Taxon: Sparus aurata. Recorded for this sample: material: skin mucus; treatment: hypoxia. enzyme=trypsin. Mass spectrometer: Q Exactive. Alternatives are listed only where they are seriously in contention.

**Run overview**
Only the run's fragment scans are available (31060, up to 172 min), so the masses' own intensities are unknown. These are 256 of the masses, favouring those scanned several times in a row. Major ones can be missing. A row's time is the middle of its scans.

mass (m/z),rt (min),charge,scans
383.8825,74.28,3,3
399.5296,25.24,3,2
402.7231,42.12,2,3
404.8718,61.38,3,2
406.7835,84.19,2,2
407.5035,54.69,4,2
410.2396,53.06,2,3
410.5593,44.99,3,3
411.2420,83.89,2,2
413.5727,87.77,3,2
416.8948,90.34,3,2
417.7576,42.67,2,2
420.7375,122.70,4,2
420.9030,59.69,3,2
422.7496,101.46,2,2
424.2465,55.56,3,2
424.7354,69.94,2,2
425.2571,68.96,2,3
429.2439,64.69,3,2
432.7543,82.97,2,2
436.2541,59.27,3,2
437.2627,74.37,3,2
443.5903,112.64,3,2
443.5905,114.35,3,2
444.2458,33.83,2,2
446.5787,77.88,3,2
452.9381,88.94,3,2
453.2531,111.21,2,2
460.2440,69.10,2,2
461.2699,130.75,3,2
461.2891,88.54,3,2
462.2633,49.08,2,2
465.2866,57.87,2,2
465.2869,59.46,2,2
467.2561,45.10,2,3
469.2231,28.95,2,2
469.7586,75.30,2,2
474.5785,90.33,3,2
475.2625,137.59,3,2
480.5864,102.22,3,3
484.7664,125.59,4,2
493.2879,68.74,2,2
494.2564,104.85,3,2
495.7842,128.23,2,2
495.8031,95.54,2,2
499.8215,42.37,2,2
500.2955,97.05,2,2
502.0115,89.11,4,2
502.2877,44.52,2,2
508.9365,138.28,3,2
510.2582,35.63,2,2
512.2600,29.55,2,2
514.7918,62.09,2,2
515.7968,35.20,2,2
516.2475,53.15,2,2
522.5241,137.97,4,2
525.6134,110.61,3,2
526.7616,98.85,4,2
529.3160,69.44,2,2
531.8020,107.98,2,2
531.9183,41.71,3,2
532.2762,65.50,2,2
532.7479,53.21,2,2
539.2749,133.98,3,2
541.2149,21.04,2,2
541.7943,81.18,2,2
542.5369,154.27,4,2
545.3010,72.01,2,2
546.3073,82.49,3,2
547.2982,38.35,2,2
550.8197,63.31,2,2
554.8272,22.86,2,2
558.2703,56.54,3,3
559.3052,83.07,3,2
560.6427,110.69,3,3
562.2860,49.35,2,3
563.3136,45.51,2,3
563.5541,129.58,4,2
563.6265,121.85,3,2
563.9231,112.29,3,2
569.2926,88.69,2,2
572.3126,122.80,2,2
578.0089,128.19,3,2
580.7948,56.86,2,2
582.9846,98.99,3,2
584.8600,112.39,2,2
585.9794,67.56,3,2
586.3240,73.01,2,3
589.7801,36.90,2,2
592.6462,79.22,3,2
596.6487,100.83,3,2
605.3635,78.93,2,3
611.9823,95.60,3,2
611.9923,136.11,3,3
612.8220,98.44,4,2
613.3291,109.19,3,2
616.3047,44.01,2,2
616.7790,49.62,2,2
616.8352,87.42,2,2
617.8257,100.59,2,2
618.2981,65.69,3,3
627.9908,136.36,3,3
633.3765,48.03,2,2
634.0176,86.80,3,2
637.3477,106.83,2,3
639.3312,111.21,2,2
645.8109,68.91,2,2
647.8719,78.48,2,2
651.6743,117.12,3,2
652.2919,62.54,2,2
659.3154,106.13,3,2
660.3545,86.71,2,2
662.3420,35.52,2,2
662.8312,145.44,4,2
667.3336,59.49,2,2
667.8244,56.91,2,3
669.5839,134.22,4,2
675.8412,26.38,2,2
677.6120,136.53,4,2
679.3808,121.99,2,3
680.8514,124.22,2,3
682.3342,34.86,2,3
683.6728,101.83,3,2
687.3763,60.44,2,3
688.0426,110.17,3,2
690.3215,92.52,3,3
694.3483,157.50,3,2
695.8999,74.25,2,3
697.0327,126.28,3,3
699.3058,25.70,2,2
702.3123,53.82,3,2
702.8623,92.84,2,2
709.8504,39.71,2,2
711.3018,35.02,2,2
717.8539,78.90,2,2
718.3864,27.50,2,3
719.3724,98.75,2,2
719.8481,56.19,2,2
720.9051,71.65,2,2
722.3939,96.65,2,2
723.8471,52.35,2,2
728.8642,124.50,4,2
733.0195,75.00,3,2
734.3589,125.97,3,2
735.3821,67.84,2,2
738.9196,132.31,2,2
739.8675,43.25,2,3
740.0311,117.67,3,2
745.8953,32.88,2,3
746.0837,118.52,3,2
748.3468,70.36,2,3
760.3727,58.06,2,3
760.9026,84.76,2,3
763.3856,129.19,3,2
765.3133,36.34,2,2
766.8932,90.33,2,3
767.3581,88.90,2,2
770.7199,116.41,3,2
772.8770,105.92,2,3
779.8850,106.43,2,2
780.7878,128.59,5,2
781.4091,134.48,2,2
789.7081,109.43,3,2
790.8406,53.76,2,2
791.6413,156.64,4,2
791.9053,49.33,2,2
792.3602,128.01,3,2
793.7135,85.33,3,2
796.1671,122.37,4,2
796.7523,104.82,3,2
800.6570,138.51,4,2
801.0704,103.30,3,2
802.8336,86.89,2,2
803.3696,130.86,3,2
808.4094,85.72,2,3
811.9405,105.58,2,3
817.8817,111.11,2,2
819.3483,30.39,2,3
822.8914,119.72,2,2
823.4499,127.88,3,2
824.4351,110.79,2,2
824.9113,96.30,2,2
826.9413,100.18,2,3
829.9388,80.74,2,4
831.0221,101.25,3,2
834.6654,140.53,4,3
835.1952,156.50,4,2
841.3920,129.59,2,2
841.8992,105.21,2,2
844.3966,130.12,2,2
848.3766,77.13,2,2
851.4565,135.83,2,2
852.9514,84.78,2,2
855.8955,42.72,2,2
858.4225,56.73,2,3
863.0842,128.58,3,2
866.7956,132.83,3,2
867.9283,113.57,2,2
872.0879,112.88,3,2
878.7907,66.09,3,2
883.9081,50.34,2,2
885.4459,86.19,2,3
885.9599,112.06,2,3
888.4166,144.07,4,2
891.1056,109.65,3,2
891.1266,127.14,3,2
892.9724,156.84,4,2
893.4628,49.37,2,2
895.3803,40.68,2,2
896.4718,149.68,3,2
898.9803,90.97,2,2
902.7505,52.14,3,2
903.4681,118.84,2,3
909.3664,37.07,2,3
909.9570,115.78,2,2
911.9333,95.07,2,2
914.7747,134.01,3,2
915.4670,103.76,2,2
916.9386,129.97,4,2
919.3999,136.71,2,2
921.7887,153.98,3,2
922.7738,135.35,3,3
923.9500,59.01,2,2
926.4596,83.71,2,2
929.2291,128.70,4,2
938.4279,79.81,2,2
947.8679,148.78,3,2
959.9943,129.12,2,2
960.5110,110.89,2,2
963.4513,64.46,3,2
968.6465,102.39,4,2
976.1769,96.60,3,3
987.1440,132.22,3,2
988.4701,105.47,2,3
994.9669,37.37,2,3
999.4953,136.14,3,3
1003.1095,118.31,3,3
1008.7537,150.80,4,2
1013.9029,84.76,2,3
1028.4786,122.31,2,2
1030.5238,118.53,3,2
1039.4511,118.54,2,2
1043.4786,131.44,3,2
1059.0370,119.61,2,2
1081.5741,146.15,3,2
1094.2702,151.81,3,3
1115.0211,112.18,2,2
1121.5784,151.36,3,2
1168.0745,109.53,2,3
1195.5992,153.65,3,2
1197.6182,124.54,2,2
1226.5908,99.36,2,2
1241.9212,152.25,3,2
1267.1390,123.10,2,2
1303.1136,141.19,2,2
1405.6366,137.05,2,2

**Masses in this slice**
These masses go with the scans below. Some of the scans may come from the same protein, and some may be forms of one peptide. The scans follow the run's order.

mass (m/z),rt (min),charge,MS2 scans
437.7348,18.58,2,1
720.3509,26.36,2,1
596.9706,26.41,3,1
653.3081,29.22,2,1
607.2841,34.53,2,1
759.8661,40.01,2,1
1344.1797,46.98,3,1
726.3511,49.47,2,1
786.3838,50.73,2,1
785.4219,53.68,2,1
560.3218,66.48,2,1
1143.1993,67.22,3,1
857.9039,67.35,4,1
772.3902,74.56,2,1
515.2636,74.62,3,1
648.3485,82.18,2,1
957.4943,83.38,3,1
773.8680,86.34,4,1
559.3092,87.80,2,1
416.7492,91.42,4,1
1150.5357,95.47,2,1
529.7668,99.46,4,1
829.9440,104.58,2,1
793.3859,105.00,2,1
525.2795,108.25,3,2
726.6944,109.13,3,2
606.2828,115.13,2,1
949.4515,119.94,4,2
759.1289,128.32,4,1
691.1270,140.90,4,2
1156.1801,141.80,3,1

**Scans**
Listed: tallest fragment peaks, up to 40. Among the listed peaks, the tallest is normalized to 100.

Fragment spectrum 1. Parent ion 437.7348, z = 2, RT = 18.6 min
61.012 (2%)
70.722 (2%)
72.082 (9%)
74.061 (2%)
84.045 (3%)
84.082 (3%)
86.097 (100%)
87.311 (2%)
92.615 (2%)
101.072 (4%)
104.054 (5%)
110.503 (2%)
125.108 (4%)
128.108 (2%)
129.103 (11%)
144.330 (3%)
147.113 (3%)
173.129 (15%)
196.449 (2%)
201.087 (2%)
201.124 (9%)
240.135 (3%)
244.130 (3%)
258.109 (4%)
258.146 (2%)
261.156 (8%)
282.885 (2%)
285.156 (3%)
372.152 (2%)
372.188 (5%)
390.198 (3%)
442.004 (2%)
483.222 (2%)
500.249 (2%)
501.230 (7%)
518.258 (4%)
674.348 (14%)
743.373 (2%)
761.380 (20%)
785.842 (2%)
Fragment matches: y(1) +K at 147.113, y(2) +N at 261.156, y(3) +E at 390.198, y(4) +Q at 518.258, y(6) +GV at 674.348, y(7) +S at 761.380, b(2) +LS at 201.124, b(3) +G at 258.146, y(1)-H2O at 129.103, y(2)-NH3 at 244.130, y(3)-H2O at 372.188, y(4)-H2O at 500.249, y(4)-NH3 at 501.230, y(7)-H2O at 743.373, b(3)-H2O at 240.135, a(2) at 173.129, internal-QE at 258.109, internal-GVQ at 285.156, internal-QEN at 372.152, immonium V at 72.082, immonium E-H2O at 84.045, immonium K-NH3 at 84.082, immonium L/I at 86.097, immonium Q at 101.072
Likeliest peptide: LSGVQENK
Estimated probability: 99%

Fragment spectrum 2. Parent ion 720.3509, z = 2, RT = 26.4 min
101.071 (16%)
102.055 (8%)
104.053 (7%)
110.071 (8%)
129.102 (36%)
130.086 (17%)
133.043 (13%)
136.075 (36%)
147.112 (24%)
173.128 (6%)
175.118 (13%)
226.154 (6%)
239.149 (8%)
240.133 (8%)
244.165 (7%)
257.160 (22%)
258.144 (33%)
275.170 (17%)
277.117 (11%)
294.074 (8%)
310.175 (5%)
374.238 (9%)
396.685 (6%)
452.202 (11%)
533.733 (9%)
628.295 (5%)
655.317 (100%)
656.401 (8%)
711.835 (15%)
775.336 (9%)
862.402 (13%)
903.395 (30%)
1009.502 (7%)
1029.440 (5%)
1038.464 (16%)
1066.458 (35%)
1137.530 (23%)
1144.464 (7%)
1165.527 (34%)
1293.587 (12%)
Fragment matches: y(1) +K at 147.112, y(2) +Q at 275.170, y(3) +V at 374.238, b(6) at 775.336, b(7) +Q at 903.395, b(7)(2+) at 452.202, b(8) +Y at 1066.458, b(8)(2+) at 533.733, b(9) +V at 1165.527, b(10) +Q at 1293.587, y(1)-H2O at 129.102, y(1)-NH3 at 130.086, y(2)-H2O at 257.160, y(2)-NH3 at 258.144, a(2) at 173.128, a(8) at 1038.464, a(9) at 1137.530, p-NH3(2+) at 711.835, immonium Q at 101.071, immonium E at 102.055, immonium C(cam) at 133.043, immonium Y at 136.075
Likeliest peptide: SLREC(+57.02)EQYVQK
Estimated probability: 99%

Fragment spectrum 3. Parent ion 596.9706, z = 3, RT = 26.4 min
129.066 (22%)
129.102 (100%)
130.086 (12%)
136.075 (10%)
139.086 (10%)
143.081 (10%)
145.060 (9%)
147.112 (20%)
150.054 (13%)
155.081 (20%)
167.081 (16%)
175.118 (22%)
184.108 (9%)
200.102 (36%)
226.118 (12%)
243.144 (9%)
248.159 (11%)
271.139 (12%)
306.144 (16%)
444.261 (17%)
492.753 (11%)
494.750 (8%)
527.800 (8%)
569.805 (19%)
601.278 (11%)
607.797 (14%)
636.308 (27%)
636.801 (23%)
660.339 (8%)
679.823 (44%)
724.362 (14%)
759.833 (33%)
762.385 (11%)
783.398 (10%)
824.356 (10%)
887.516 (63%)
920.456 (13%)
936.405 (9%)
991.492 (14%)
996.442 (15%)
Fragment matches: y(1) +K at 147.112, y(9) at 783.398, y(10) +H at 920.456, y(11) +A at 991.492, y(15)(2+) at 660.339, y(17)(2+) +GA at 724.362, b(2) +GA at 129.066, b(3) +A at 200.102, b(4) +A at 271.139, y(1)-H2O at 129.102, y(1)-NH3 at 130.086, b(13)-H2O(2+) at 494.750, a(4) at 243.144, internal-GAP at 226.118
Likeliest peptide: GAAAAGAAGTVAHDGAPAAGPK
Estimated probability: 90%

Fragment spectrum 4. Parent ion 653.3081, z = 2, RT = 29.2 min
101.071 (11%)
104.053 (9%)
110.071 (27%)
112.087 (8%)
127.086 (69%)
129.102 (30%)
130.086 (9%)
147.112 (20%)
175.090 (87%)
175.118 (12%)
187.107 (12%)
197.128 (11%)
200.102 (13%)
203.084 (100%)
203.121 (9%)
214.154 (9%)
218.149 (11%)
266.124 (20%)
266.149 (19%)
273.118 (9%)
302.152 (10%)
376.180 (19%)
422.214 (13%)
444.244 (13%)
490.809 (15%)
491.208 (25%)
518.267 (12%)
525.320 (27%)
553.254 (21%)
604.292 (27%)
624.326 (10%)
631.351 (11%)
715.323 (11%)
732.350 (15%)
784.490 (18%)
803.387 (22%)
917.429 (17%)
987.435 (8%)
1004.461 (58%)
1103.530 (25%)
Fragment matches: y(1) +K at 147.112, y(3) +ND at 376.180, y(4) +D at 491.208, y(5) +L at 604.292, y(6) +Q at 732.350, y(7) +A at 803.387, y(8) +N at 917.429, y(9) +S at 1004.461, y(10) +V at 1103.530, b(2) +AM at 203.084, b(3) +V at 302.152, y(1)-H2O at 129.102, y(1)-NH3 at 130.086, y(6)-NH3 at 715.323, y(9)-NH3 at 987.435, a(2) at 175.090, internal-VS at 187.107, internal-AQ at 200.102, internal-SNA at 273.118, immonium Q at 101.071, immonium M at 104.053
Likeliest peptide: AMVSNAQLDNDK
Estimated probability: 99%

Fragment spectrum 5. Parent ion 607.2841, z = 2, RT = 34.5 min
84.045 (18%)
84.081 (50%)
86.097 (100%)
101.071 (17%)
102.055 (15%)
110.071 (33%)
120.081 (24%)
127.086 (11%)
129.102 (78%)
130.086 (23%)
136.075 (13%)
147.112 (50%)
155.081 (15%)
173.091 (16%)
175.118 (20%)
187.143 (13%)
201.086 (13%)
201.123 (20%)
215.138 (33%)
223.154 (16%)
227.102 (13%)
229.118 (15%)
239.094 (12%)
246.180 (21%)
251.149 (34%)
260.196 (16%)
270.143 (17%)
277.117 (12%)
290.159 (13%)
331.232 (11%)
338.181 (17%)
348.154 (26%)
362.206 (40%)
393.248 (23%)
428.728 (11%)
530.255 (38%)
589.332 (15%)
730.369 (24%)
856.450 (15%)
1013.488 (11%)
Fragment matches: y(1) +R at 175.118, y(4) +PEE at 530.255, y(6) +SL at 730.369, y(9) +GPE at 1013.488, b(2) +AE at 201.086, a(2) at 173.091, immonium E-H2O at 84.045, immonium L/I at 86.097, immonium E at 102.055
Likeliest peptide: AEGPESLPEER
Estimated probability: 90%

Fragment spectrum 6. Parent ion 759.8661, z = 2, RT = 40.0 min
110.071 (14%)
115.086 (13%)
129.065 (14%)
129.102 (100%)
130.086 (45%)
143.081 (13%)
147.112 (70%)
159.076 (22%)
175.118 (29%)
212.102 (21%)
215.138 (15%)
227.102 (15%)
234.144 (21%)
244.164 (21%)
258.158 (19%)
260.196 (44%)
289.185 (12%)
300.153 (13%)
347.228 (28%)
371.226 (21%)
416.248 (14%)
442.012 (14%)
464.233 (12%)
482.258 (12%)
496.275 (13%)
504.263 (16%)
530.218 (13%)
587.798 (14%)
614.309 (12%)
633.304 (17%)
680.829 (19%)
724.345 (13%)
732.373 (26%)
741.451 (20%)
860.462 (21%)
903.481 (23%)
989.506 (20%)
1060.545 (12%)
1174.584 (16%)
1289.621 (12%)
Fragment matches: y(1) +K at 147.112, y(2) +L at 260.196, y(4) +DE at 504.263, y(5) +E at 633.304, y(6) +V at 732.373, y(7) +K at 860.462, y(8) +E at 989.506, y(9) +A at 1060.545, y(10) +N at 1174.584, y(10)(2+) at 587.798, y(11) +D at 1289.621, y(12)(2+) +A at 680.829, y(13)(2+) +S at 724.345, b(2) +AS at 159.076, b(6) at 530.218, y(1)-H2O at 129.102, y(1)-NH3 at 130.086, y(3)-H2O at 371.226, b(3)-H2O at 212.102
Likeliest peptide: ASADNAEKVEDELK
Estimated probability: 99%

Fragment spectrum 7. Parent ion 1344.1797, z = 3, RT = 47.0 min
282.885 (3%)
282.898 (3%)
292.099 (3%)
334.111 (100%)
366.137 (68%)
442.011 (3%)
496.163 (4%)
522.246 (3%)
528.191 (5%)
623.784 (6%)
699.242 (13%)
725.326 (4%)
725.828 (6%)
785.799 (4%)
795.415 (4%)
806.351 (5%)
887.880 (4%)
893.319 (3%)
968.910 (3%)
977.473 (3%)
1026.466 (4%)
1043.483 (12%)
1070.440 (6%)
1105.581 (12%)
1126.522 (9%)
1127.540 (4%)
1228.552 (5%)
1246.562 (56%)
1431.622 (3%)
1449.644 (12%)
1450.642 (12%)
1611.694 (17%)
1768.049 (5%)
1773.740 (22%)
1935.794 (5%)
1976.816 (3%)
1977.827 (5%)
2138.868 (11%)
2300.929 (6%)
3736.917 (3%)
Fragment matches: none
Likeliest peptide: no peptide assigned

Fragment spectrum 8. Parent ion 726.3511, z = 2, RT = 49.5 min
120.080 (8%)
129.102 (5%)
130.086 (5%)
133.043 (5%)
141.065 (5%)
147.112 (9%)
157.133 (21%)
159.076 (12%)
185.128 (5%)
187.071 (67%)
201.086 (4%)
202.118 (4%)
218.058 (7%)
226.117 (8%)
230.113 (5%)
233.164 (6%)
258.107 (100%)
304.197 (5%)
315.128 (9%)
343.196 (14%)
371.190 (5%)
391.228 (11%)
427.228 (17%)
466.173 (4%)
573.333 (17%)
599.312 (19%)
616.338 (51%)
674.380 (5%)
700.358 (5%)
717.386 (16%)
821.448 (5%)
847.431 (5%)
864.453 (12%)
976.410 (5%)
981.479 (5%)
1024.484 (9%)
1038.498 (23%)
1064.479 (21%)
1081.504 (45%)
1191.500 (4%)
Fragment matches: y(1) +K at 147.112, y(2) +R(+0.98) at 304.197, y(3) +S at 391.228, y(5) +PQ at 616.338, y(6) +T at 717.386, y(7) +F at 864.453, y(8) +C(+57.02) at 1024.484, y(9) +G at 1081.504, b(2) +GE at 187.071, b(3) +A at 258.107, b(4) +I at 371.190, y(1)-H2O at 129.102, y(1)-NH3 at 130.086, y(5)-NH3 at 599.312, y(6)-NH3 at 700.358, y(7)-NH3 at 847.431, y(9)-NH3 at 1064.479, a(2) at 159.076, a(3) at 230.113, a(4) at 343.196, internal-AI-CO at 157.133, internal-AI at 185.128, internal-EA at 201.086, internal-GC(+57.02) at 218.058, internal-PQ at 226.117, internal-GC(+57.02)FT at 466.173, immonium F at 120.080, immonium C(cam) at 133.043
Likeliest peptide: GEAIGC(+57.02)FTPQSR(+0.98)K
Estimated probability: 90%

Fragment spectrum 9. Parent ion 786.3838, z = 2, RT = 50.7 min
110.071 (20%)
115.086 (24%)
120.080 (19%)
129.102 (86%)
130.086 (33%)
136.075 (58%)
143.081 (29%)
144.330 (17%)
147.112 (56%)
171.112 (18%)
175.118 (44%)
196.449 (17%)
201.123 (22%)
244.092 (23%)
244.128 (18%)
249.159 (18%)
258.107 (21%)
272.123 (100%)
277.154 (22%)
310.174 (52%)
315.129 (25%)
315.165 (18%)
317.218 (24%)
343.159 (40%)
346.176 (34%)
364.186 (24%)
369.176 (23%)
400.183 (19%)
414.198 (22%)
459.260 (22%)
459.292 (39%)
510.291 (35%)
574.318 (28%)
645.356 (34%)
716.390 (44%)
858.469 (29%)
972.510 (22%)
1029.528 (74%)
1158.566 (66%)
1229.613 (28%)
Fragment matches: y(1) +K at 147.112, y(3) +AV at 317.218, y(5) +AA at 459.292, y(6) +D at 574.318, y(7) +A at 645.356, y(8) +A at 716.390, y(10) +AA at 858.469, y(11) +N at 972.510, y(12) +G at 1029.528, y(13) +E at 1158.566, y(14) +A at 1229.613, b(3) +GDV at 272.123, b(4) +A at 343.159, b(5) +A at 414.198, y(1)-H2O at 129.102, y(1)-NH3 at 130.086, a(3) at 244.128, a(4) at 315.165, internal-AA-CO at 115.086, internal-AA at 143.081, internal-VA at 171.112, internal-AEG at 258.107
Likeliest peptide: GDVAAEGNAAAADAAAVK
Estimated probability: 99%

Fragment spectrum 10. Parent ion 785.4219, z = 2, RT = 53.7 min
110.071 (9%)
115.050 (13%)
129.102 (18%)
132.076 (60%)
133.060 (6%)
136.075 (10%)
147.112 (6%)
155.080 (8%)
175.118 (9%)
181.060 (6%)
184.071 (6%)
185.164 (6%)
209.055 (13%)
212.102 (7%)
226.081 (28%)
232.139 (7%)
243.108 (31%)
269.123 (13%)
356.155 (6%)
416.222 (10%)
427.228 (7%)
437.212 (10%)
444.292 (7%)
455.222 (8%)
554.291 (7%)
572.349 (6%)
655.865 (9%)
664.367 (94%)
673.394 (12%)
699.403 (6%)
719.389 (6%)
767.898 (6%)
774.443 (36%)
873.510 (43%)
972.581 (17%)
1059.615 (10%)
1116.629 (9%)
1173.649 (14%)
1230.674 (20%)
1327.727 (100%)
Fragment matches: y(2) +RG at 232.139, y(4) +VI at 444.292, y(5) +Q at 572.349, y(6) +T at 673.394, y(7) +T at 774.443, y(8) +V at 873.510, y(9) +V at 972.581, y(10) +S at 1059.615, y(11) +G at 1116.629, y(12) +G at 1173.649, y(13) +G at 1230.674, y(14) +P at 1327.727, y(14)(2+) at 664.367, b(2) +NQ at 243.108, y(15)-H2O(2+) at 719.389, b(2)-NH3 at 226.081, internal-GG at 115.050, internal-PG at 155.080, internal-PGG at 212.102, internal-PGGG at 269.123, internal-PGGGS at 356.155, internal-PGGGSV at 455.222
Likeliest peptide: NQPGGGSVVTTQVIRG
Estimated probability: 99%

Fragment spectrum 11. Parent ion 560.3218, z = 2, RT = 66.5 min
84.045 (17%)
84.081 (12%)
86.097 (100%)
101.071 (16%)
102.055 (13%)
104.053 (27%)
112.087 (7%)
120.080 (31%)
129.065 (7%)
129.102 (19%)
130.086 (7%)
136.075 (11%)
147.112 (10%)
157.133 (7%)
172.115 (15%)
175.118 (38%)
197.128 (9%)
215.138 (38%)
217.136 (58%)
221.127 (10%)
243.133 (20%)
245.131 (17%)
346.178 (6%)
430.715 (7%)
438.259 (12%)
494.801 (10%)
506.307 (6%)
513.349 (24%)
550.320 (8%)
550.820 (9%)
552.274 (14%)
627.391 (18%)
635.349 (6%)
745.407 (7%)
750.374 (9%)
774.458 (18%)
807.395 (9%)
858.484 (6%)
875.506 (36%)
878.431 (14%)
Fragment matches: y(1) +R at 175.118, y(4) +PIK at 513.349, y(5) +N at 627.391, y(6) +F at 774.458, y(7) +T at 875.506, y(7)(2+) at 438.259, y(8)(2+) +L at 494.801, b(2) +ML at 245.131, b(3) +T at 346.178, y(7)-NH3 at 858.484, a(2) at 217.136, internal-LT-H2O at 197.128, internal-LT at 215.138, immonium K-NH3 at 84.081, immonium L/I at 86.097, immonium M at 104.053, immonium R-NH3 at 112.087, immonium F at 120.080
Likeliest peptide: MLTFNPIKR
Estimated probability: 99%
Looks chimeric with: LEQDEFALR/2 at m/z 560.78, with b(2) at 243.133, y(4) at 506.307, y(5) at 635.349, y(6) at 750.374, y(7) at 878.431

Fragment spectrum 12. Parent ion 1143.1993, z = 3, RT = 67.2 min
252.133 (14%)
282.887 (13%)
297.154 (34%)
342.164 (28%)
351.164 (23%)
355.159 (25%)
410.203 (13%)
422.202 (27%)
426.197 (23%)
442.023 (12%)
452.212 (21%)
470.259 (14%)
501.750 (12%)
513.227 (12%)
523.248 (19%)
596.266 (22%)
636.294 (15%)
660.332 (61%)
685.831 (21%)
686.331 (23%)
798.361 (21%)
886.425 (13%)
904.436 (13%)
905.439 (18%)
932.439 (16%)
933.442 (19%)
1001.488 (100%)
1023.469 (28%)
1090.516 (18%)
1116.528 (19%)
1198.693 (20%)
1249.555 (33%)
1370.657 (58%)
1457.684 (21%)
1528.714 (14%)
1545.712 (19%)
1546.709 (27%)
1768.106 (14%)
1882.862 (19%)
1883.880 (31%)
Fragment matches: y(3) +PEP at 342.164, y(4) +K at 470.259, y(8) at 904.436, y(9) +P at 1001.488, y(13) at 1370.657, y(13)(2+) at 685.831, y(14) +S at 1457.684, y(15) +A at 1528.714, y(18) +PEQ at 1882.862, b(9) at 798.361, b(11) +PQ at 1023.469, b(13) +PE at 1249.555, b(16) +PQA at 1545.712, y(8)-H2O at 886.425, b(4)-H2O at 351.164, b(5)-H2O at 422.202, b(7)-H2O at 596.266, internal-PQA at 297.154, internal-QPE at 355.159, internal-PSPQ at 410.203, internal-EPQA at 426.197, internal-PQPE at 452.212, internal-PEQAS at 513.227, internal-PEPQA at 523.248, internal-PSPQPE at 636.294, internal-PPSSYK at 660.332, y(13)(2+)+i at 686.331, b(16)+i at 1546.709, y(18)+i at 1883.880
Likeliest peptide: EPAAASSPSPQPEPQAPEQASPGTNPPSSYKPEP
Estimated probability: 90%

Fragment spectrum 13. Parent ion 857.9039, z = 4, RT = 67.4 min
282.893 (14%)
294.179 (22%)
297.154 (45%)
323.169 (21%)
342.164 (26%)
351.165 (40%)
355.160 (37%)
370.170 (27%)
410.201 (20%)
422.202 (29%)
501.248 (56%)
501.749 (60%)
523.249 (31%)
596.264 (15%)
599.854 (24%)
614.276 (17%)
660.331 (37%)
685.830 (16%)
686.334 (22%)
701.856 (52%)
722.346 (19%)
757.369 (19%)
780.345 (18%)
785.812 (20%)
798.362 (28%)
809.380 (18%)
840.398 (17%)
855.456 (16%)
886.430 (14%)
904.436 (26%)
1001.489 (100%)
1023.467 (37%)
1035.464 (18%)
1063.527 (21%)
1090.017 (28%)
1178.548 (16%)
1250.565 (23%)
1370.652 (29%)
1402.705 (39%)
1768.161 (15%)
Fragment matches: y(3) +PEP at 342.164, y(8) at 904.436, y(9) +P at 1001.489, y(9)(2+) at 501.248, y(13) at 1370.652, y(13)(2+) at 685.830, y(21)(2+) at 1090.017, b(7) at 614.276, b(9) +PS at 798.362, b(11) +PQ at 1023.467, y(8)-H2O at 886.430, b(4)-H2O at 351.165, b(5)-H2O at 422.202, b(7)-H2O at 596.264, b(9)-H2O at 780.345, internal-PQA at 297.154, internal-PQP at 323.169, internal-QPE at 355.160, internal-PGTN at 370.170, internal-PSPQ at 410.201, internal-PEPQA at 523.249, internal-PPSSYK at 660.331, y(9)(2+)+i at 501.749, y(13)(2+)+i at 686.334
Likeliest peptide: EPAAASSPSPQPEPQAPEQASPGTNPPSSYKPEP via the M+1 peak
Estimated probability: 60%
Not ruled out: something unlisted, probability 40%

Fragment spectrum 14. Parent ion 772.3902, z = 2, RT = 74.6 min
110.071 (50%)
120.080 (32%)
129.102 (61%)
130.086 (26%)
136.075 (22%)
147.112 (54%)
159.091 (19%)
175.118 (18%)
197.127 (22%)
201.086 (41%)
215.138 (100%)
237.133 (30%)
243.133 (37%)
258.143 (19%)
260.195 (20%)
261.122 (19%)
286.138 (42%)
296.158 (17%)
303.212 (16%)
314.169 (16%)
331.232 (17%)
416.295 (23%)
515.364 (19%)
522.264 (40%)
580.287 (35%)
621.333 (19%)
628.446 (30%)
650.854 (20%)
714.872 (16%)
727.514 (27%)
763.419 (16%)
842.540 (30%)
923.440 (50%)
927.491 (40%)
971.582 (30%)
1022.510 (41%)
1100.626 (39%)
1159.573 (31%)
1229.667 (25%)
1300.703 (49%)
Fragment matches: y(1) +K at 147.112, y(2) +L at 260.195, y(3) +A at 331.232, y(8) at 923.440, y(9) +V at 1022.510, y(10) +H at 1159.573, y(10)(2+) at 580.287, y(13)(2+) +GIV at 714.872, b(3) +DGI at 286.138, b(5) +VH at 522.264, b(6) +V at 621.333, y(1)-H2O at 129.102, y(1)-NH3 at 130.086, a(3) at 258.143, internal-EAL-H2O at 296.158, internal-EAL at 314.169, immonium H at 110.071, immonium Y at 136.075
Likeliest peptide: DGIVHVYDNAEALK
Estimated probability: 99%

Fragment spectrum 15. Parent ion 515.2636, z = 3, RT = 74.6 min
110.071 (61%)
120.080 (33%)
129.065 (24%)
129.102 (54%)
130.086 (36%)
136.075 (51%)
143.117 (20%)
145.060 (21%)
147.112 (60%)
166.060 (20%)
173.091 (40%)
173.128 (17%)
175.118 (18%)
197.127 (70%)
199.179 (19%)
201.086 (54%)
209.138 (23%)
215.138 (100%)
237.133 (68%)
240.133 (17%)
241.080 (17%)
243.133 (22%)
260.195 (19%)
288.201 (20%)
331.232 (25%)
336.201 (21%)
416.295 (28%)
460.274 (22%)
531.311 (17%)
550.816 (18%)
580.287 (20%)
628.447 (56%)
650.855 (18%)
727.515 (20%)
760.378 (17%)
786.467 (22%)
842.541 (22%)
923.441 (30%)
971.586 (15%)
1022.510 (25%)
Same neutral mass as scan 14, at another charge and at about the same time. Recurring here: that scan's y(1), y(2), y(3), y(8), y(9) and y(10)(2+).
Fragment matches: y(1) +K at 147.112, y(2) +L at 260.195, y(3) +A at 331.232, y(4) +E at 460.274, y(5) +A at 531.311, y(7) +DN at 760.378, y(8) +Y at 923.441, y(9) +V at 1022.510, y(10)(2+) +H at 580.287, y(1)-H2O at 129.102, y(1)-NH3 at 130.086, a(2) at 145.060, internal-VHV at 336.201, immonium H at 110.071, immonium Y at 136.075
Likeliest peptide: DGIVHVYDNAEALK
Estimated probability: 99%

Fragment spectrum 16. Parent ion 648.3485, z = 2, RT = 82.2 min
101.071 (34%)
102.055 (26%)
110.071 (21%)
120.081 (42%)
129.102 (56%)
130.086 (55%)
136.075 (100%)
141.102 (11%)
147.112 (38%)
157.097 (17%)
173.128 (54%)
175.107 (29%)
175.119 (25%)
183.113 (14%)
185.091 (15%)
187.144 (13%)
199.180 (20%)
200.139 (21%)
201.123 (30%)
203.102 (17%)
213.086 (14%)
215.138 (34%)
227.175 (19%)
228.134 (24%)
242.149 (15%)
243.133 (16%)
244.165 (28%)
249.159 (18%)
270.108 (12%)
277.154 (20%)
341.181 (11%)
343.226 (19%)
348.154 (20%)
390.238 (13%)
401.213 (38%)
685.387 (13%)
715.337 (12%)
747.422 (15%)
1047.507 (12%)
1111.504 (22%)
Fragment matches: y(1) +K at 147.112, y(7) at 747.422, b(2) +IS at 201.123, y(1)-H2O at 129.102, y(1)-NH3 at 130.086, b(2)-H2O at 183.113, a(2) at 173.128, immonium E at 102.055, immonium F at 120.081
Likeliest peptide: ISSNFSSIIAEK
Estimated probability: 75%
Not ruled out: LEGPDVDVNLPK, probability 5%; something unlisted, probability 20%
Another sequence also explains some of the peaks.

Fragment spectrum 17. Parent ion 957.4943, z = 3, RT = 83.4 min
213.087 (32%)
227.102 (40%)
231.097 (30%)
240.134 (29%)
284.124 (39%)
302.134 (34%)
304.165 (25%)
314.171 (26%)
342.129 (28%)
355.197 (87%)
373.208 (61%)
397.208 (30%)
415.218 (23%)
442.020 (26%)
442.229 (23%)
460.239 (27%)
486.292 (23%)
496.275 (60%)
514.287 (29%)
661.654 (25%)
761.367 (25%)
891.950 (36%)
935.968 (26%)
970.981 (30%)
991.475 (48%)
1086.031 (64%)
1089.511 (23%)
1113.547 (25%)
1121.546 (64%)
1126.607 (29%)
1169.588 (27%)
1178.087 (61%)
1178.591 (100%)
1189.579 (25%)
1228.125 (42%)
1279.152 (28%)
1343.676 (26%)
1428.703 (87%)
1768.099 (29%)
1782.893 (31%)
Fragment matches: none
Likeliest peptide: unknown

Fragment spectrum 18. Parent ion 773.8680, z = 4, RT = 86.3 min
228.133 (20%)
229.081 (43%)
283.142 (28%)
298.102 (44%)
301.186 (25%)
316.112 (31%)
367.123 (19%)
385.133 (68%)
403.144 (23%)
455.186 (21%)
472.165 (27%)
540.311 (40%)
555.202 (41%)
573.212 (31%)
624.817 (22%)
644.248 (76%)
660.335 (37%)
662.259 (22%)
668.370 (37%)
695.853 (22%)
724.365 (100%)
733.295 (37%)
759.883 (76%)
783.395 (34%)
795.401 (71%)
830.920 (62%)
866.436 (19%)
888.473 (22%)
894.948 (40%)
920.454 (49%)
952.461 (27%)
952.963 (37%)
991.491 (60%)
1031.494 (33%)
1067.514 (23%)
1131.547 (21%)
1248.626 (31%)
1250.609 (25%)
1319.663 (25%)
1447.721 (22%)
Against scan 3, this peptide measures about 1303.55 Da heavier. The peaks in common include that scan's y(9), y(10), y(11), y(15)(2+) and y(17)(2+).
Fragment matches: y(3) +GPK at 301.186, y(6) +PAA at 540.311, y(8) +GA at 668.370, y(9) +D at 783.395, y(10) +H at 920.454, y(11) +A at 991.491, y(14) +GTV at 1248.626, y(14)(2+) at 624.817, y(15) +A at 1319.663, y(15)(2+) at 660.335, y(16)(2+) +A at 695.853, y(17) +G at 1447.721, y(17)(2+) at 724.365, y(18)(2+) +A at 759.883, y(19)(2+) +A at 795.401, y(20)(2+) +A at 830.920, y(21)(2+) +A at 866.436, y(22)(2+) +G at 894.948, y(23)(2+) +D at 952.461, y(25)(2+) +GT at 1031.494, b(2) +(+42.01)-AD at 229.081, b(3) +S at 316.112, b(4) +S at 403.144, b(7) +STA at 662.259, b(8) +A at 733.295, b(3)-H2O at 298.102, b(4)-H2O at 385.133, b(5)-H2O at 472.165, b(6)-H2O at 573.212, b(7)-H2O at 644.248, internal-AVG at 228.133, y(23)(2+)+i at 952.963
Likeliest peptide: (+42.01)-ADSSSTAAVGAAGTDGAAAAGAAGTVAHDGAPAAGPK
Estimated probability: 99%

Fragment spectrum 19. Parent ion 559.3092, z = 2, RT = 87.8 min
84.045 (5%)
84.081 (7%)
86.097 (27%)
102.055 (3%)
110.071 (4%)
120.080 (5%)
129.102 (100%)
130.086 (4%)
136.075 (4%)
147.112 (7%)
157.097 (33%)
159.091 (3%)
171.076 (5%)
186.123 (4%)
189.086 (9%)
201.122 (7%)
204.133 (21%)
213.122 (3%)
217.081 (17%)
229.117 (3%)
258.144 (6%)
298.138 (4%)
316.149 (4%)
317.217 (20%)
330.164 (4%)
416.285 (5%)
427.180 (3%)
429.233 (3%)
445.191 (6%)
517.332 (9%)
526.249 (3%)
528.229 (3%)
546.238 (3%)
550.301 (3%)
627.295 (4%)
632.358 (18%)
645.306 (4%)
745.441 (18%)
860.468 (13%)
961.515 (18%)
Fragment matches: y(1) +K at 147.112, y(2) +G at 204.133, y(3) +L at 317.217, y(4) +V at 416.285, y(5) +T at 517.332, y(6) +D at 632.358, y(7) +L at 745.441, y(8) +D at 860.468, y(9) +T at 961.515, b(2) +GV at 157.097, b(3) +T at 258.144, y(1)-NH3 at 130.086, y(2)-H2O at 186.123, a(2) at 129.102, p-H2O(2+) at 550.301, internal-TD-CO at 189.086, internal-VT at 201.122, internal-TD at 217.081, internal-DL at 229.117, internal-VTD-H2O at 298.138, internal-VTD at 316.149, internal-TDL at 330.164, internal-VTDL at 429.233, internal-TDLD at 445.191, immonium K-NH3 at 84.081, immonium L/I at 86.097
Likeliest peptide: GVTDLDTVLGK
Estimated probability: 99%

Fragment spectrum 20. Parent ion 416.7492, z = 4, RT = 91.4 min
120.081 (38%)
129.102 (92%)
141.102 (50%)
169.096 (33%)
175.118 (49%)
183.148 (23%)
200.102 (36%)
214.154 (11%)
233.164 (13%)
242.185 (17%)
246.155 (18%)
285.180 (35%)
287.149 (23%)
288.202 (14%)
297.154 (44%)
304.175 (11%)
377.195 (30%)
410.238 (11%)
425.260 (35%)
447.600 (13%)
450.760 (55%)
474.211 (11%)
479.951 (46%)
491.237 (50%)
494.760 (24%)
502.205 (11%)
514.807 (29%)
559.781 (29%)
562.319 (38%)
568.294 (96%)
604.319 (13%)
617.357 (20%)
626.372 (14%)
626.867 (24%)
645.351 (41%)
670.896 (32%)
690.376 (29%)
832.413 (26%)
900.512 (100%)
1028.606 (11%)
Fragment matches: y(1) +R at 175.118, y(2) +L at 288.202, y(3) +H at 425.260, y(4) +H at 562.319, y(5) +Q at 690.376, y(7) +PI at 900.512, y(7)(2+) at 450.760, y(8) +K at 1028.606, y(8)(2+) at 514.807, y(11)(2+) +AQL at 670.896, y(11)(3+) at 447.600, y(12)(3+) +P at 479.951, y(10)-NH3(2+) at 626.867, internal-PAQ at 297.154, internal-LPAQ at 410.238
Likeliest peptide: (+42.01)-ALPAQLKPIQHHLR
Estimated probability: 99%

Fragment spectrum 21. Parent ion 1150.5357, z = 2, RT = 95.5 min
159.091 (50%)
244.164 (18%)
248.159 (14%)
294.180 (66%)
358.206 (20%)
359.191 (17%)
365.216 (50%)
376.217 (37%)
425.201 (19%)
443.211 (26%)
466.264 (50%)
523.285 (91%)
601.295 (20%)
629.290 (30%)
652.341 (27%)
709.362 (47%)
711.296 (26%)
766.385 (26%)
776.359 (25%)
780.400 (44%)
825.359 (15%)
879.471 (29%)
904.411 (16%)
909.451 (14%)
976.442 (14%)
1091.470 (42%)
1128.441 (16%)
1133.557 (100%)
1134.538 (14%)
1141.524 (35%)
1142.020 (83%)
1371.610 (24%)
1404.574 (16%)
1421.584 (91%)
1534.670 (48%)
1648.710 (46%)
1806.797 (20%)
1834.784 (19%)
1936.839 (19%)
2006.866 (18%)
Fragment matches: y(2) +FK at 294.180, y(3) +A at 365.216, y(4) +T at 466.264, y(5) +W at 652.341, y(6) +N at 766.385, y(7) +I at 879.471, b(8) at 976.442, b(9) +D at 1091.470, b(12) +NTD at 1421.584, b(12)(2+) at 711.296, b(13) +I at 1534.670, b(14) +N at 1648.710, b(15) +W at 1834.784, b(17) +TA at 2006.866, a(15) at 1806.797, p-H2O(2+) at 1141.524, p-NH3(2+) at 1142.020, immonium W at 159.091
Likeliest peptide: EAYNQVRDDNTDINWTAFK
Estimated probability: 90%

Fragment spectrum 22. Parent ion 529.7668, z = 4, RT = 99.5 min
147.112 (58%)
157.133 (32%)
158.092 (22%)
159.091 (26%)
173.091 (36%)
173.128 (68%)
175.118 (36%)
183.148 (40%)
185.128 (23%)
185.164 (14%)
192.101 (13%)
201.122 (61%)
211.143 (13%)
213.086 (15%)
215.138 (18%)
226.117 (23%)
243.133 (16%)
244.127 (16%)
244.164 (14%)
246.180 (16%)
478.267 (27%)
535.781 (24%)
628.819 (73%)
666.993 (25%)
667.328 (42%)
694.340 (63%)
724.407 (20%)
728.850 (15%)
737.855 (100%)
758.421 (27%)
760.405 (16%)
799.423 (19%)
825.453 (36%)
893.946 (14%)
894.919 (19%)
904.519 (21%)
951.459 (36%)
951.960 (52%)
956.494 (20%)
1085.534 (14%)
Fragment matches: y(1) +K at 147.112, y(2) +V at 246.180, y(6) at 724.407, y(7) +T at 825.453, y(8) +M at 956.494, y(9) +E at 1085.534, b(2) +TA at 173.091
Likeliest peptide: TALDKIEEMEMTNNHLVK
Estimated probability: 90%

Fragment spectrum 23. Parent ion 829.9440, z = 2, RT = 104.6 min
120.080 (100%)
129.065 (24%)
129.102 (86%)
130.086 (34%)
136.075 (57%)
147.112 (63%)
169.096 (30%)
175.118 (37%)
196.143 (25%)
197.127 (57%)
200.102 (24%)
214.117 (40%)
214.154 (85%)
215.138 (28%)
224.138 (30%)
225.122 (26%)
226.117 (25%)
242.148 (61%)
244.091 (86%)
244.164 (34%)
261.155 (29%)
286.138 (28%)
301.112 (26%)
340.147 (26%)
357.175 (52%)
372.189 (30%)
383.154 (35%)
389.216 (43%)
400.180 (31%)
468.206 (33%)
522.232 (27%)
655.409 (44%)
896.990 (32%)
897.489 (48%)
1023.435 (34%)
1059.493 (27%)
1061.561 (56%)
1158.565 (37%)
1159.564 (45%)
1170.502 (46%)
Fragment matches: y(1) +K at 147.112, y(2) +N at 261.155, y(6) at 655.409, y(10) at 1061.561, b(2) +QL at 242.148, b(3) +D at 357.175, y(1)-H2O at 129.102, y(1)-NH3 at 130.086, b(2)-H2O at 224.138, b(2)-NH3 at 225.122, b(3)-NH3 at 340.147, b(4)-NH3 at 468.206, a(2) at 214.154
Likeliest peptide: QLDQLSTMSPALLNK
Estimated probability: 90%
Looks chimeric with: QLFVFTDGEVC(+57.02)NTK/2 at m/z 829.39, with b(3) at 389.216, y(4) at 522.232, y(9) at 1023.435, y(10) at 1170.502

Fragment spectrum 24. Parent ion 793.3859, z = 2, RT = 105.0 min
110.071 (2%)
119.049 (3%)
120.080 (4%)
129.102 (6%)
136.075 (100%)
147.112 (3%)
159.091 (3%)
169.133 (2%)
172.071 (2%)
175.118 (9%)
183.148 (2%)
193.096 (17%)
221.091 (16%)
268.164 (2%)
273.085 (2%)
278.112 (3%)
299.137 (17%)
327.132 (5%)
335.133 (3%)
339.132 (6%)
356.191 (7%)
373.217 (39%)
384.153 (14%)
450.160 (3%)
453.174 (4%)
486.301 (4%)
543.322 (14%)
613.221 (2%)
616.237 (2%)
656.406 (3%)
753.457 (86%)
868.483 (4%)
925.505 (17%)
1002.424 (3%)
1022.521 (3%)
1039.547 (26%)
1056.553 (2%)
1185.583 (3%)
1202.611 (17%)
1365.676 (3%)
Fragment matches: y(1) +R at 175.118, y(3) +PT at 373.217, y(4) +L at 486.301, y(5) +G at 543.322, y(6) +L at 656.406, y(7) +P at 753.457, y(8) +D at 868.483, y(9) +G at 925.505, y(10) +N at 1039.547, y(11) +Y at 1202.611, y(12) +Y at 1365.676, b(2) +GY at 221.091, b(3) +Y at 384.153, y(3)-NH3 at 356.191, y(10)-NH3 at 1022.521, y(11)-NH3 at 1185.583, a(2) at 193.096, internal-NG at 172.071, internal-PLG at 268.164, internal-YN at 278.112, internal-YY-CO at 299.137, internal-YY at 327.132, internal-YNG at 335.133, internal-YNGD at 450.160, immonium Y at 136.075
Likeliest peptide: GYYYNGDPLGLPTR
Estimated probability: 99%

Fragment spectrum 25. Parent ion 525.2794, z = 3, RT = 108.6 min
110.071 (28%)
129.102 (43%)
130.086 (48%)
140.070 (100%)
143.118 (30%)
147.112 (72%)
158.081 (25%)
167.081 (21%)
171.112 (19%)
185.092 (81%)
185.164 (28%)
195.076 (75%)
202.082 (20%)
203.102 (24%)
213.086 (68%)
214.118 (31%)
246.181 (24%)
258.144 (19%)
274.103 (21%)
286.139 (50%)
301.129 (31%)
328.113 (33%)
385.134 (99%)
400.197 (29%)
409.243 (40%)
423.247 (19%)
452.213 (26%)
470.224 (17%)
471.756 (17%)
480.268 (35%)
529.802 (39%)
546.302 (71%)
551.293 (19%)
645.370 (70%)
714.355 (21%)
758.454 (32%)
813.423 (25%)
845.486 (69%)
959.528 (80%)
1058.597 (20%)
Fragment matches: y(1) +K at 147.112, y(2) +V at 246.181, y(3) +Y at 409.243, y(4) +H at 546.302, y(5) +V at 645.370, y(6) +L at 758.454, y(7) +S at 845.486, y(7)(2+) at 423.247, y(8) +N at 959.528, y(8)(2+) at 480.268, y(9) +V at 1058.597, y(9)(2+) at 529.802, b(13)(2+) at 714.355, y(1)-H2O at 129.102, y(1)-NH3 at 130.086, y(8)-NH3(2+) at 471.756, b(2)-H2O at 213.086, b(3)-H2O at 328.113, b(4)-H2O at 385.134, a(2) at 203.102, internal-GL-CO at 143.118, internal-GL at 171.112, internal-NS at 202.082, internal-VN at 214.118, internal-TDG at 274.103, internal-DGL at 286.139, internal-HY at 301.129, internal-VHY at 400.197, immonium H at 110.071
Likeliest peptide: ETDGLVNSLVHYVK
Estimated probability: 99%

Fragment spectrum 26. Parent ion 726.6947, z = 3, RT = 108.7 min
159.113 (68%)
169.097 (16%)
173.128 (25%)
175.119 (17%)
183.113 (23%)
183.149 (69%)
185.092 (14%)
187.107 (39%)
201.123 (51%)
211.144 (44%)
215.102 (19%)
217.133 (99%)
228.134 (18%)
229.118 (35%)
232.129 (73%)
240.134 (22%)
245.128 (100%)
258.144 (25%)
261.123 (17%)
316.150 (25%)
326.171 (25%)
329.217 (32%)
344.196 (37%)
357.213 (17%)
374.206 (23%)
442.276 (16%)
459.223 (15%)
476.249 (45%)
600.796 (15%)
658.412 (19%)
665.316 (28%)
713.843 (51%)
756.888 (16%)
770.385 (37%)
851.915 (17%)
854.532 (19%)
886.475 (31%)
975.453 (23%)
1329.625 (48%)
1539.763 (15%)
Fragment matches: y(2) +VN at 232.129, y(4) +PF at 476.249, b(2) +LS at 201.123, b(3) +G at 258.144, b(4) +V at 357.213, b(11)(2+) at 600.796, b(12) +E at 1329.625, b(12)(2+) at 665.316, b(13)(2+) +P at 713.843, b(14) +L at 1539.763, b(14)(2+) at 770.385, b(15)(2+) +Y at 851.915, y(2)-NH3 at 215.102, y(4)-NH3 at 459.223, b(2)-H2O at 183.113, b(3)-H2O at 240.134, a(2) at 173.128, a(4) at 329.217, internal-PFV at 344.196, internal-PLY at 374.206
Likeliest peptide: LSGVQENKTQDEPLYPFVN
Estimated probability: 99%

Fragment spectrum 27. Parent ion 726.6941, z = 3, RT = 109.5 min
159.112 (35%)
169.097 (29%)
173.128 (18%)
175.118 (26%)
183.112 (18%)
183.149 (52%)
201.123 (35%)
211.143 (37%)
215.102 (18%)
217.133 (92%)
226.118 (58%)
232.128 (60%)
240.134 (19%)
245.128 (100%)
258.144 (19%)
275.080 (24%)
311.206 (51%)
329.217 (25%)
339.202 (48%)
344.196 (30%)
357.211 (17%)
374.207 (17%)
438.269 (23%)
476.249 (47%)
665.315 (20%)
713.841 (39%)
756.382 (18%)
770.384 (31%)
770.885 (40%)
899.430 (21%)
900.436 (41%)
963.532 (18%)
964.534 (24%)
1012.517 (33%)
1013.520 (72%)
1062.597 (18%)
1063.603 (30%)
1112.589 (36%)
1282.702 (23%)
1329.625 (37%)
Same precursor as scan 26. Shared peaks include scan 26's b(3), b(4), b(12), b(12)(2+), b(13)(2+), b(14)(2+), y(2) and y(4).
Fragment matches: y(2) +VN at 232.128, y(4) +PF at 476.249, b(2) +LS at 201.123, b(3) +G at 258.144, b(4) +V at 357.211, b(12) at 1329.625, b(12)(2+) at 665.315, b(13)(2+) +P at 713.841, b(14)(2+) +L at 770.384, b(16)(2+) +YP at 900.436, y(2)-NH3 at 215.102, b(2)-H2O at 183.112, b(3)-H2O at 240.134, b(4)-H2O at 339.202, a(2) at 173.128, a(4) at 329.217, internal-PFV at 344.196, internal-PLY at 374.207, b(14)(2+)+i at 770.885
Likeliest peptide: LSGVQENKTQDEPLYPFVN
Estimated probability: 99%

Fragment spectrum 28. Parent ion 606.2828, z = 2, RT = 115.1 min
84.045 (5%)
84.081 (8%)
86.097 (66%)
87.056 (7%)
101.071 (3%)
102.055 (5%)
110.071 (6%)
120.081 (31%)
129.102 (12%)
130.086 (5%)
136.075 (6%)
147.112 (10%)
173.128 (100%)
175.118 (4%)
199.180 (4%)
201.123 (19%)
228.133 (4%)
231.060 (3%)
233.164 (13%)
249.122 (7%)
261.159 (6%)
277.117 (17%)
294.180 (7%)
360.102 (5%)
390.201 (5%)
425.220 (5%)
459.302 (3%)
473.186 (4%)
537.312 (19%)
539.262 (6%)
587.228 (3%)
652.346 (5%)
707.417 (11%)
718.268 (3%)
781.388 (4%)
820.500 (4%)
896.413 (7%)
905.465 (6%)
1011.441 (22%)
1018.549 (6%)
Fragment matches: y(1) +K at 147.112, y(2) +F at 294.180, y(3) +M at 425.220, y(4) +N at 539.262, y(5) +L at 652.346, y(6) +E at 781.388, y(7) +D at 896.413, y(8) +D at 1011.441, b(2) +SL at 201.123, y(1)-H2O at 129.102, y(1)-NH3 at 130.086, a(2) at 173.128, internal-LN at 228.133, internal-DD at 231.060, internal-DDE at 360.102, internal-LDDE at 473.186, immonium E-H2O at 84.045, immonium K-NH3 at 84.081, immonium L/I at 86.097, immonium N at 87.056, immonium E at 102.055, immonium F at 120.081
Likeliest peptide: SLDDELNMFK
Estimated probability: 99%

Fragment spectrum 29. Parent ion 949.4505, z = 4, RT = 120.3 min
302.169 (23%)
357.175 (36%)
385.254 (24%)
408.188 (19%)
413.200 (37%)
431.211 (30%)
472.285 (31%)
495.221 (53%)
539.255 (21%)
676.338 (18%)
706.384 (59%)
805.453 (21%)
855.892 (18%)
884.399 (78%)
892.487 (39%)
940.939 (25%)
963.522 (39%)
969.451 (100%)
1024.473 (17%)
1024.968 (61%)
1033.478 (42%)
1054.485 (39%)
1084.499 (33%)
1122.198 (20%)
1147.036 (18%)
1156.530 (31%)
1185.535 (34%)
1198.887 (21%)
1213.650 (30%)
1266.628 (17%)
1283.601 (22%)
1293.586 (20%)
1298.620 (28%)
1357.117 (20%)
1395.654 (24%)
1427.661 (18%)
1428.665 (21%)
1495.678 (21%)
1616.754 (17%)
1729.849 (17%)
Fragment matches: y(3) +C(+57.02)TK at 408.188, y(4) +S at 495.221, y(10) at 1156.530, y(11) +H at 1293.586, y(13) +TT at 1495.678, y(16)(2+) +GSA at 855.892, y(17)(2+) +G at 884.399, y(18)(2+) +L at 940.939, y(20)(2+) +QG at 1033.478, y(23)(2+) +GGI at 1147.036, y(26)(2+) +GTD at 1283.601, y(27)(2+) +F at 1357.117, y(33)(3+) at 1084.499, y(34)(3+) +L at 1122.198, y(36)(3+) +TE at 1198.887, b(3) +SIT at 302.169, b(4) +E at 431.211, b(10) at 969.451, b(17) at 1616.754, b(18) +I at 1729.849, y(20)-H2O(2+) at 1024.473, y(20)-NH3(2+) at 1024.968, b(4)-H2O at 413.200, internal-ELGG at 357.175
Likeliest peptide: SITELGGSSHLFGTDGGIQGLGGSATTHMSTQTISC(+57.02)TK
Estimated probability: 90%

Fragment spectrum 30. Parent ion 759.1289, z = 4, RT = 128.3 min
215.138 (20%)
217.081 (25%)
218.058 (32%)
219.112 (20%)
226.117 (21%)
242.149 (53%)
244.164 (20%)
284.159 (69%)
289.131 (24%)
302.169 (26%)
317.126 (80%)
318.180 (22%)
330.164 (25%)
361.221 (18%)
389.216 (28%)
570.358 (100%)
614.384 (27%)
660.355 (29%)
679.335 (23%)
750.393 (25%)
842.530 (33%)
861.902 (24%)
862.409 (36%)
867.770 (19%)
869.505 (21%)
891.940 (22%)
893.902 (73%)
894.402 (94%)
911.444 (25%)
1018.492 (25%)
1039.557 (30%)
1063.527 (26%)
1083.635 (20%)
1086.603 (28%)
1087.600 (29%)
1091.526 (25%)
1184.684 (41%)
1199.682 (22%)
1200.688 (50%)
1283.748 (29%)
Fragment matches: y(6) at 614.384, y(12)(2+) at 660.355, y(23)(3+) at 867.770, y(24)(3+) +M at 911.444, b(3) +STL at 302.169, b(3)-H2O at 284.159
Likeliest peptide: STLMDTLFNTKFEGEPTQHNQPGVTLK
Estimated probability: 60%
Not ruled out: something unlisted, probability 40%
Looks chimeric with: AQLSDYSDIVTTLDLAPPTKK/3 at m/z 759.40, with y(5) at 570.358, y(8) at 869.505, y(10) at 1083.635, y(11) at 1184.684, y(12) at 1283.748

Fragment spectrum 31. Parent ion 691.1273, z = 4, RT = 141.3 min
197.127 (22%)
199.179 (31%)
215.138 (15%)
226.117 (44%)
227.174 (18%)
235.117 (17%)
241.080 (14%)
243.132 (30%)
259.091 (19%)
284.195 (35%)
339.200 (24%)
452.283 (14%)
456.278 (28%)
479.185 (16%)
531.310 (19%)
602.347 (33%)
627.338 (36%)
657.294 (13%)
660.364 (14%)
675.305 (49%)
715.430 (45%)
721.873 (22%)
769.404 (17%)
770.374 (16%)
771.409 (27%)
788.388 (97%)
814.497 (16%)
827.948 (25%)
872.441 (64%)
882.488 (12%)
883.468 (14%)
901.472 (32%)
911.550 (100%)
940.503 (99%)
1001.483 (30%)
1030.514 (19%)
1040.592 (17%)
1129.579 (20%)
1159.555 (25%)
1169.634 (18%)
Fragment matches: y(5) at 660.364, y(7) +PD at 872.441, y(8) +E at 1001.483, y(9) +K at 1129.579, y(12)(2+) +EAL at 721.873, y(13)(2+) +V at 771.409, y(14)(2+) +L at 827.948, y(16)(2+) +PQ at 940.503, y(16)(3+) at 627.338, b(3) +VAL at 284.195, b(8) at 769.404, b(9) +I at 882.488, y(15)-NH3(2+) at 883.468, internal-IPQ at 339.200, internal-IPQL at 452.283
Likeliest peptide: VALIEEGGIPQLVEALKEPDDELRK
Estimated probability: 90%

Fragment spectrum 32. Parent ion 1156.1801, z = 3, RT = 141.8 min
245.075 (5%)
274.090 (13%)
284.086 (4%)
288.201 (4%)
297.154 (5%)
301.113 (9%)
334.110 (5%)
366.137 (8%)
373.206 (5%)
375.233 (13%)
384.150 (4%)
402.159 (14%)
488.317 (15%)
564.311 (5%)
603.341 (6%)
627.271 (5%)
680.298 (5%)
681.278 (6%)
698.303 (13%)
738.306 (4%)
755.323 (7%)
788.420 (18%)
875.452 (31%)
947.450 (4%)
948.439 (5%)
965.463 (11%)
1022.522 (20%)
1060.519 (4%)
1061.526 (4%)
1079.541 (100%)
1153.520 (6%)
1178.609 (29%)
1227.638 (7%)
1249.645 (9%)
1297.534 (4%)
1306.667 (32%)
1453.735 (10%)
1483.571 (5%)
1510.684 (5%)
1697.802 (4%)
Fragment matches: y(2) +LR at 288.201, y(3) +S at 375.233, y(4) +L at 488.317, y(5) +D at 603.341, y(7) +GQ at 788.420, y(8) +S at 875.452, y(9) +F at 1022.522, y(10) +G at 1079.541, y(11) +V at 1178.609, y(12) +A at 1249.645, y(13) +G at 1306.667, y(14) +F at 1453.735, y(16) +DE at 1697.802, b(3) +NGE at 301.113, b(4) +T at 402.159, b(6) +PQ at 627.271, b(7) +A at 698.303, b(8) +G at 755.323, b(10) +PI at 965.463, b(12) +GM at 1153.520, y(10)-H2O at 1061.526, b(3)-NH3 at 284.086, b(4)-H2O at 384.150, b(7)-H2O at 680.298, b(7)-NH3 at 681.278, b(8)-NH3 at 738.306, b(10)-H2O at 947.450, b(10)-NH3 at 948.439, internal-DE at 245.075, internal-PQA at 297.154, internal-PQAGPI at 564.311
Likeliest peptide: NGETPQAGPIGMDEDGEADEFGAVGFSGQDLSLR
Estimated probability: 99%

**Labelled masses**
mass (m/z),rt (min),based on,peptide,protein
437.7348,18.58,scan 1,LSGVQENK,Cystatin-B (A0A671W695)
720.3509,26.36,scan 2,SLREC(+57.02)EQYVQK,PRKAR1A
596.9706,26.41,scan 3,GAAAAGAAGTVAHDGAPAAGPK,MAPK3
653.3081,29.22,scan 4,AMVSNAQLDNDK,LRRFIP2
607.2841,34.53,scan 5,AEGPESLPEER,NASP
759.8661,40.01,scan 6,ASADNAEKVEDELK,LRRFIP2
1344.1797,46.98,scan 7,unknown,-
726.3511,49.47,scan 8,GEAIGC(+57.02)FTPQSR(+0.98)K,PKP3
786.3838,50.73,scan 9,GDVAAEGNAAAADAAAVK,marcksl1b
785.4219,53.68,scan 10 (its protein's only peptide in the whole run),NQPGGGSVVTTQVIRG,Plac8 onzin related protein 1 (A0A671W3Y9) (rests on one peptide)
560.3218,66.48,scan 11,MLTFNPIKR,MAPK3
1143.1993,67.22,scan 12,EPAAASSPSPQPEPQAPEQASPGTNPPSSYKPEP,CLPP
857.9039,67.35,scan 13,EPAAASSPSPQPEPQAPEQASPGTNPPSSYKPEP via the M+1 peak (uncertain),"CLPP, if the peptide is right"
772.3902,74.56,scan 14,DGIVHVYDNAEALK,AMPD3
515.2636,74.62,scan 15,DGIVHVYDNAEALK,AMPD3
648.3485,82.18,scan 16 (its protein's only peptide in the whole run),ISSNFSSIIAEK (uncertain),"MED12, if the peptide is right (rests on one peptide)"
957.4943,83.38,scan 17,unknown,-
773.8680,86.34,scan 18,(+42.01)-ADSSSTAAVGAAGTDGAAAAGAAGTVAHDGAPAAGPK,MAPK3
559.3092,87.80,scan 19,GVTDLDTVLGK,AIMP2
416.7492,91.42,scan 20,(+42.01)-ALPAQLKPIQHHLR,VTA1
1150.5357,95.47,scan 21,EAYNQVRDDNTDINWTAFK,COTL1
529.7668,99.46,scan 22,TALDKIEEMEMTNNHLVK,LRRFIP2
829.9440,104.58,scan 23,QLDQLSTMSPALLNK,SCYL2
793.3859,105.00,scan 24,GYYYNGDPLGLPTR,ATG7
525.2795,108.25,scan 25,ETDGLVNSLVHYVK,PKP3
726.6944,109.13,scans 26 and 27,LSGVQENKTQDEPLYPFVN,Cystatin-B (A0A671W695)
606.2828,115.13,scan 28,SLDDELNMFK,NKRF
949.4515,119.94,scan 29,SITELGGSSHLFGTDGGIQGLGGSATTHMSTQTISC(+57.02)TK,fga
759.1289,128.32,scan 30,STLMDTLFNTKFEGEPTQHNQPGVTLK (uncertain),"NKRF, if the peptide is right"
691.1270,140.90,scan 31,VALIEEGGIPQLVEALKEPDDELRK,PKP3
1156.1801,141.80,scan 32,NGETPQAGPIGMDEDGEADEFGAVGFSGQDLSLR,VTA1

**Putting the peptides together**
- Scans 1, 26 and 27: 2 peptides of Cystatin-B (LOC115570103, A0A671W695). These scans cover residues 90-108 of its 108 residues.
- Scans 3, 11 and 18: 3 peptides of Mitogen-activated protein kinase (MAPK3, A0A671UCI2). These scans cover residues 2-38 and 323-331 of its 394 residues.
- Scans 4, 6 and 22: 3 peptides of Leucine-rich repeat flightless-interacting protein 2 (LRRFIP2, A0A671XM37). These scans cover residues 413-424, 694-707 and 719-736 of its 752 residues.
- Scans 8, 25 and 31: 3 peptides of Plakophilin 3a (PKP3, A0A671U3G5). These scans cover residues 448-472, 550-563 and 614-626 of its 849 residues.
- Scans 20 and 32: 2 peptides of Vacuolar protein sorting-associated protein VTA1 homolog (VTA1, A0A671TWW8). These scans cover residues 2-15 and 151-184 of its 322 residues.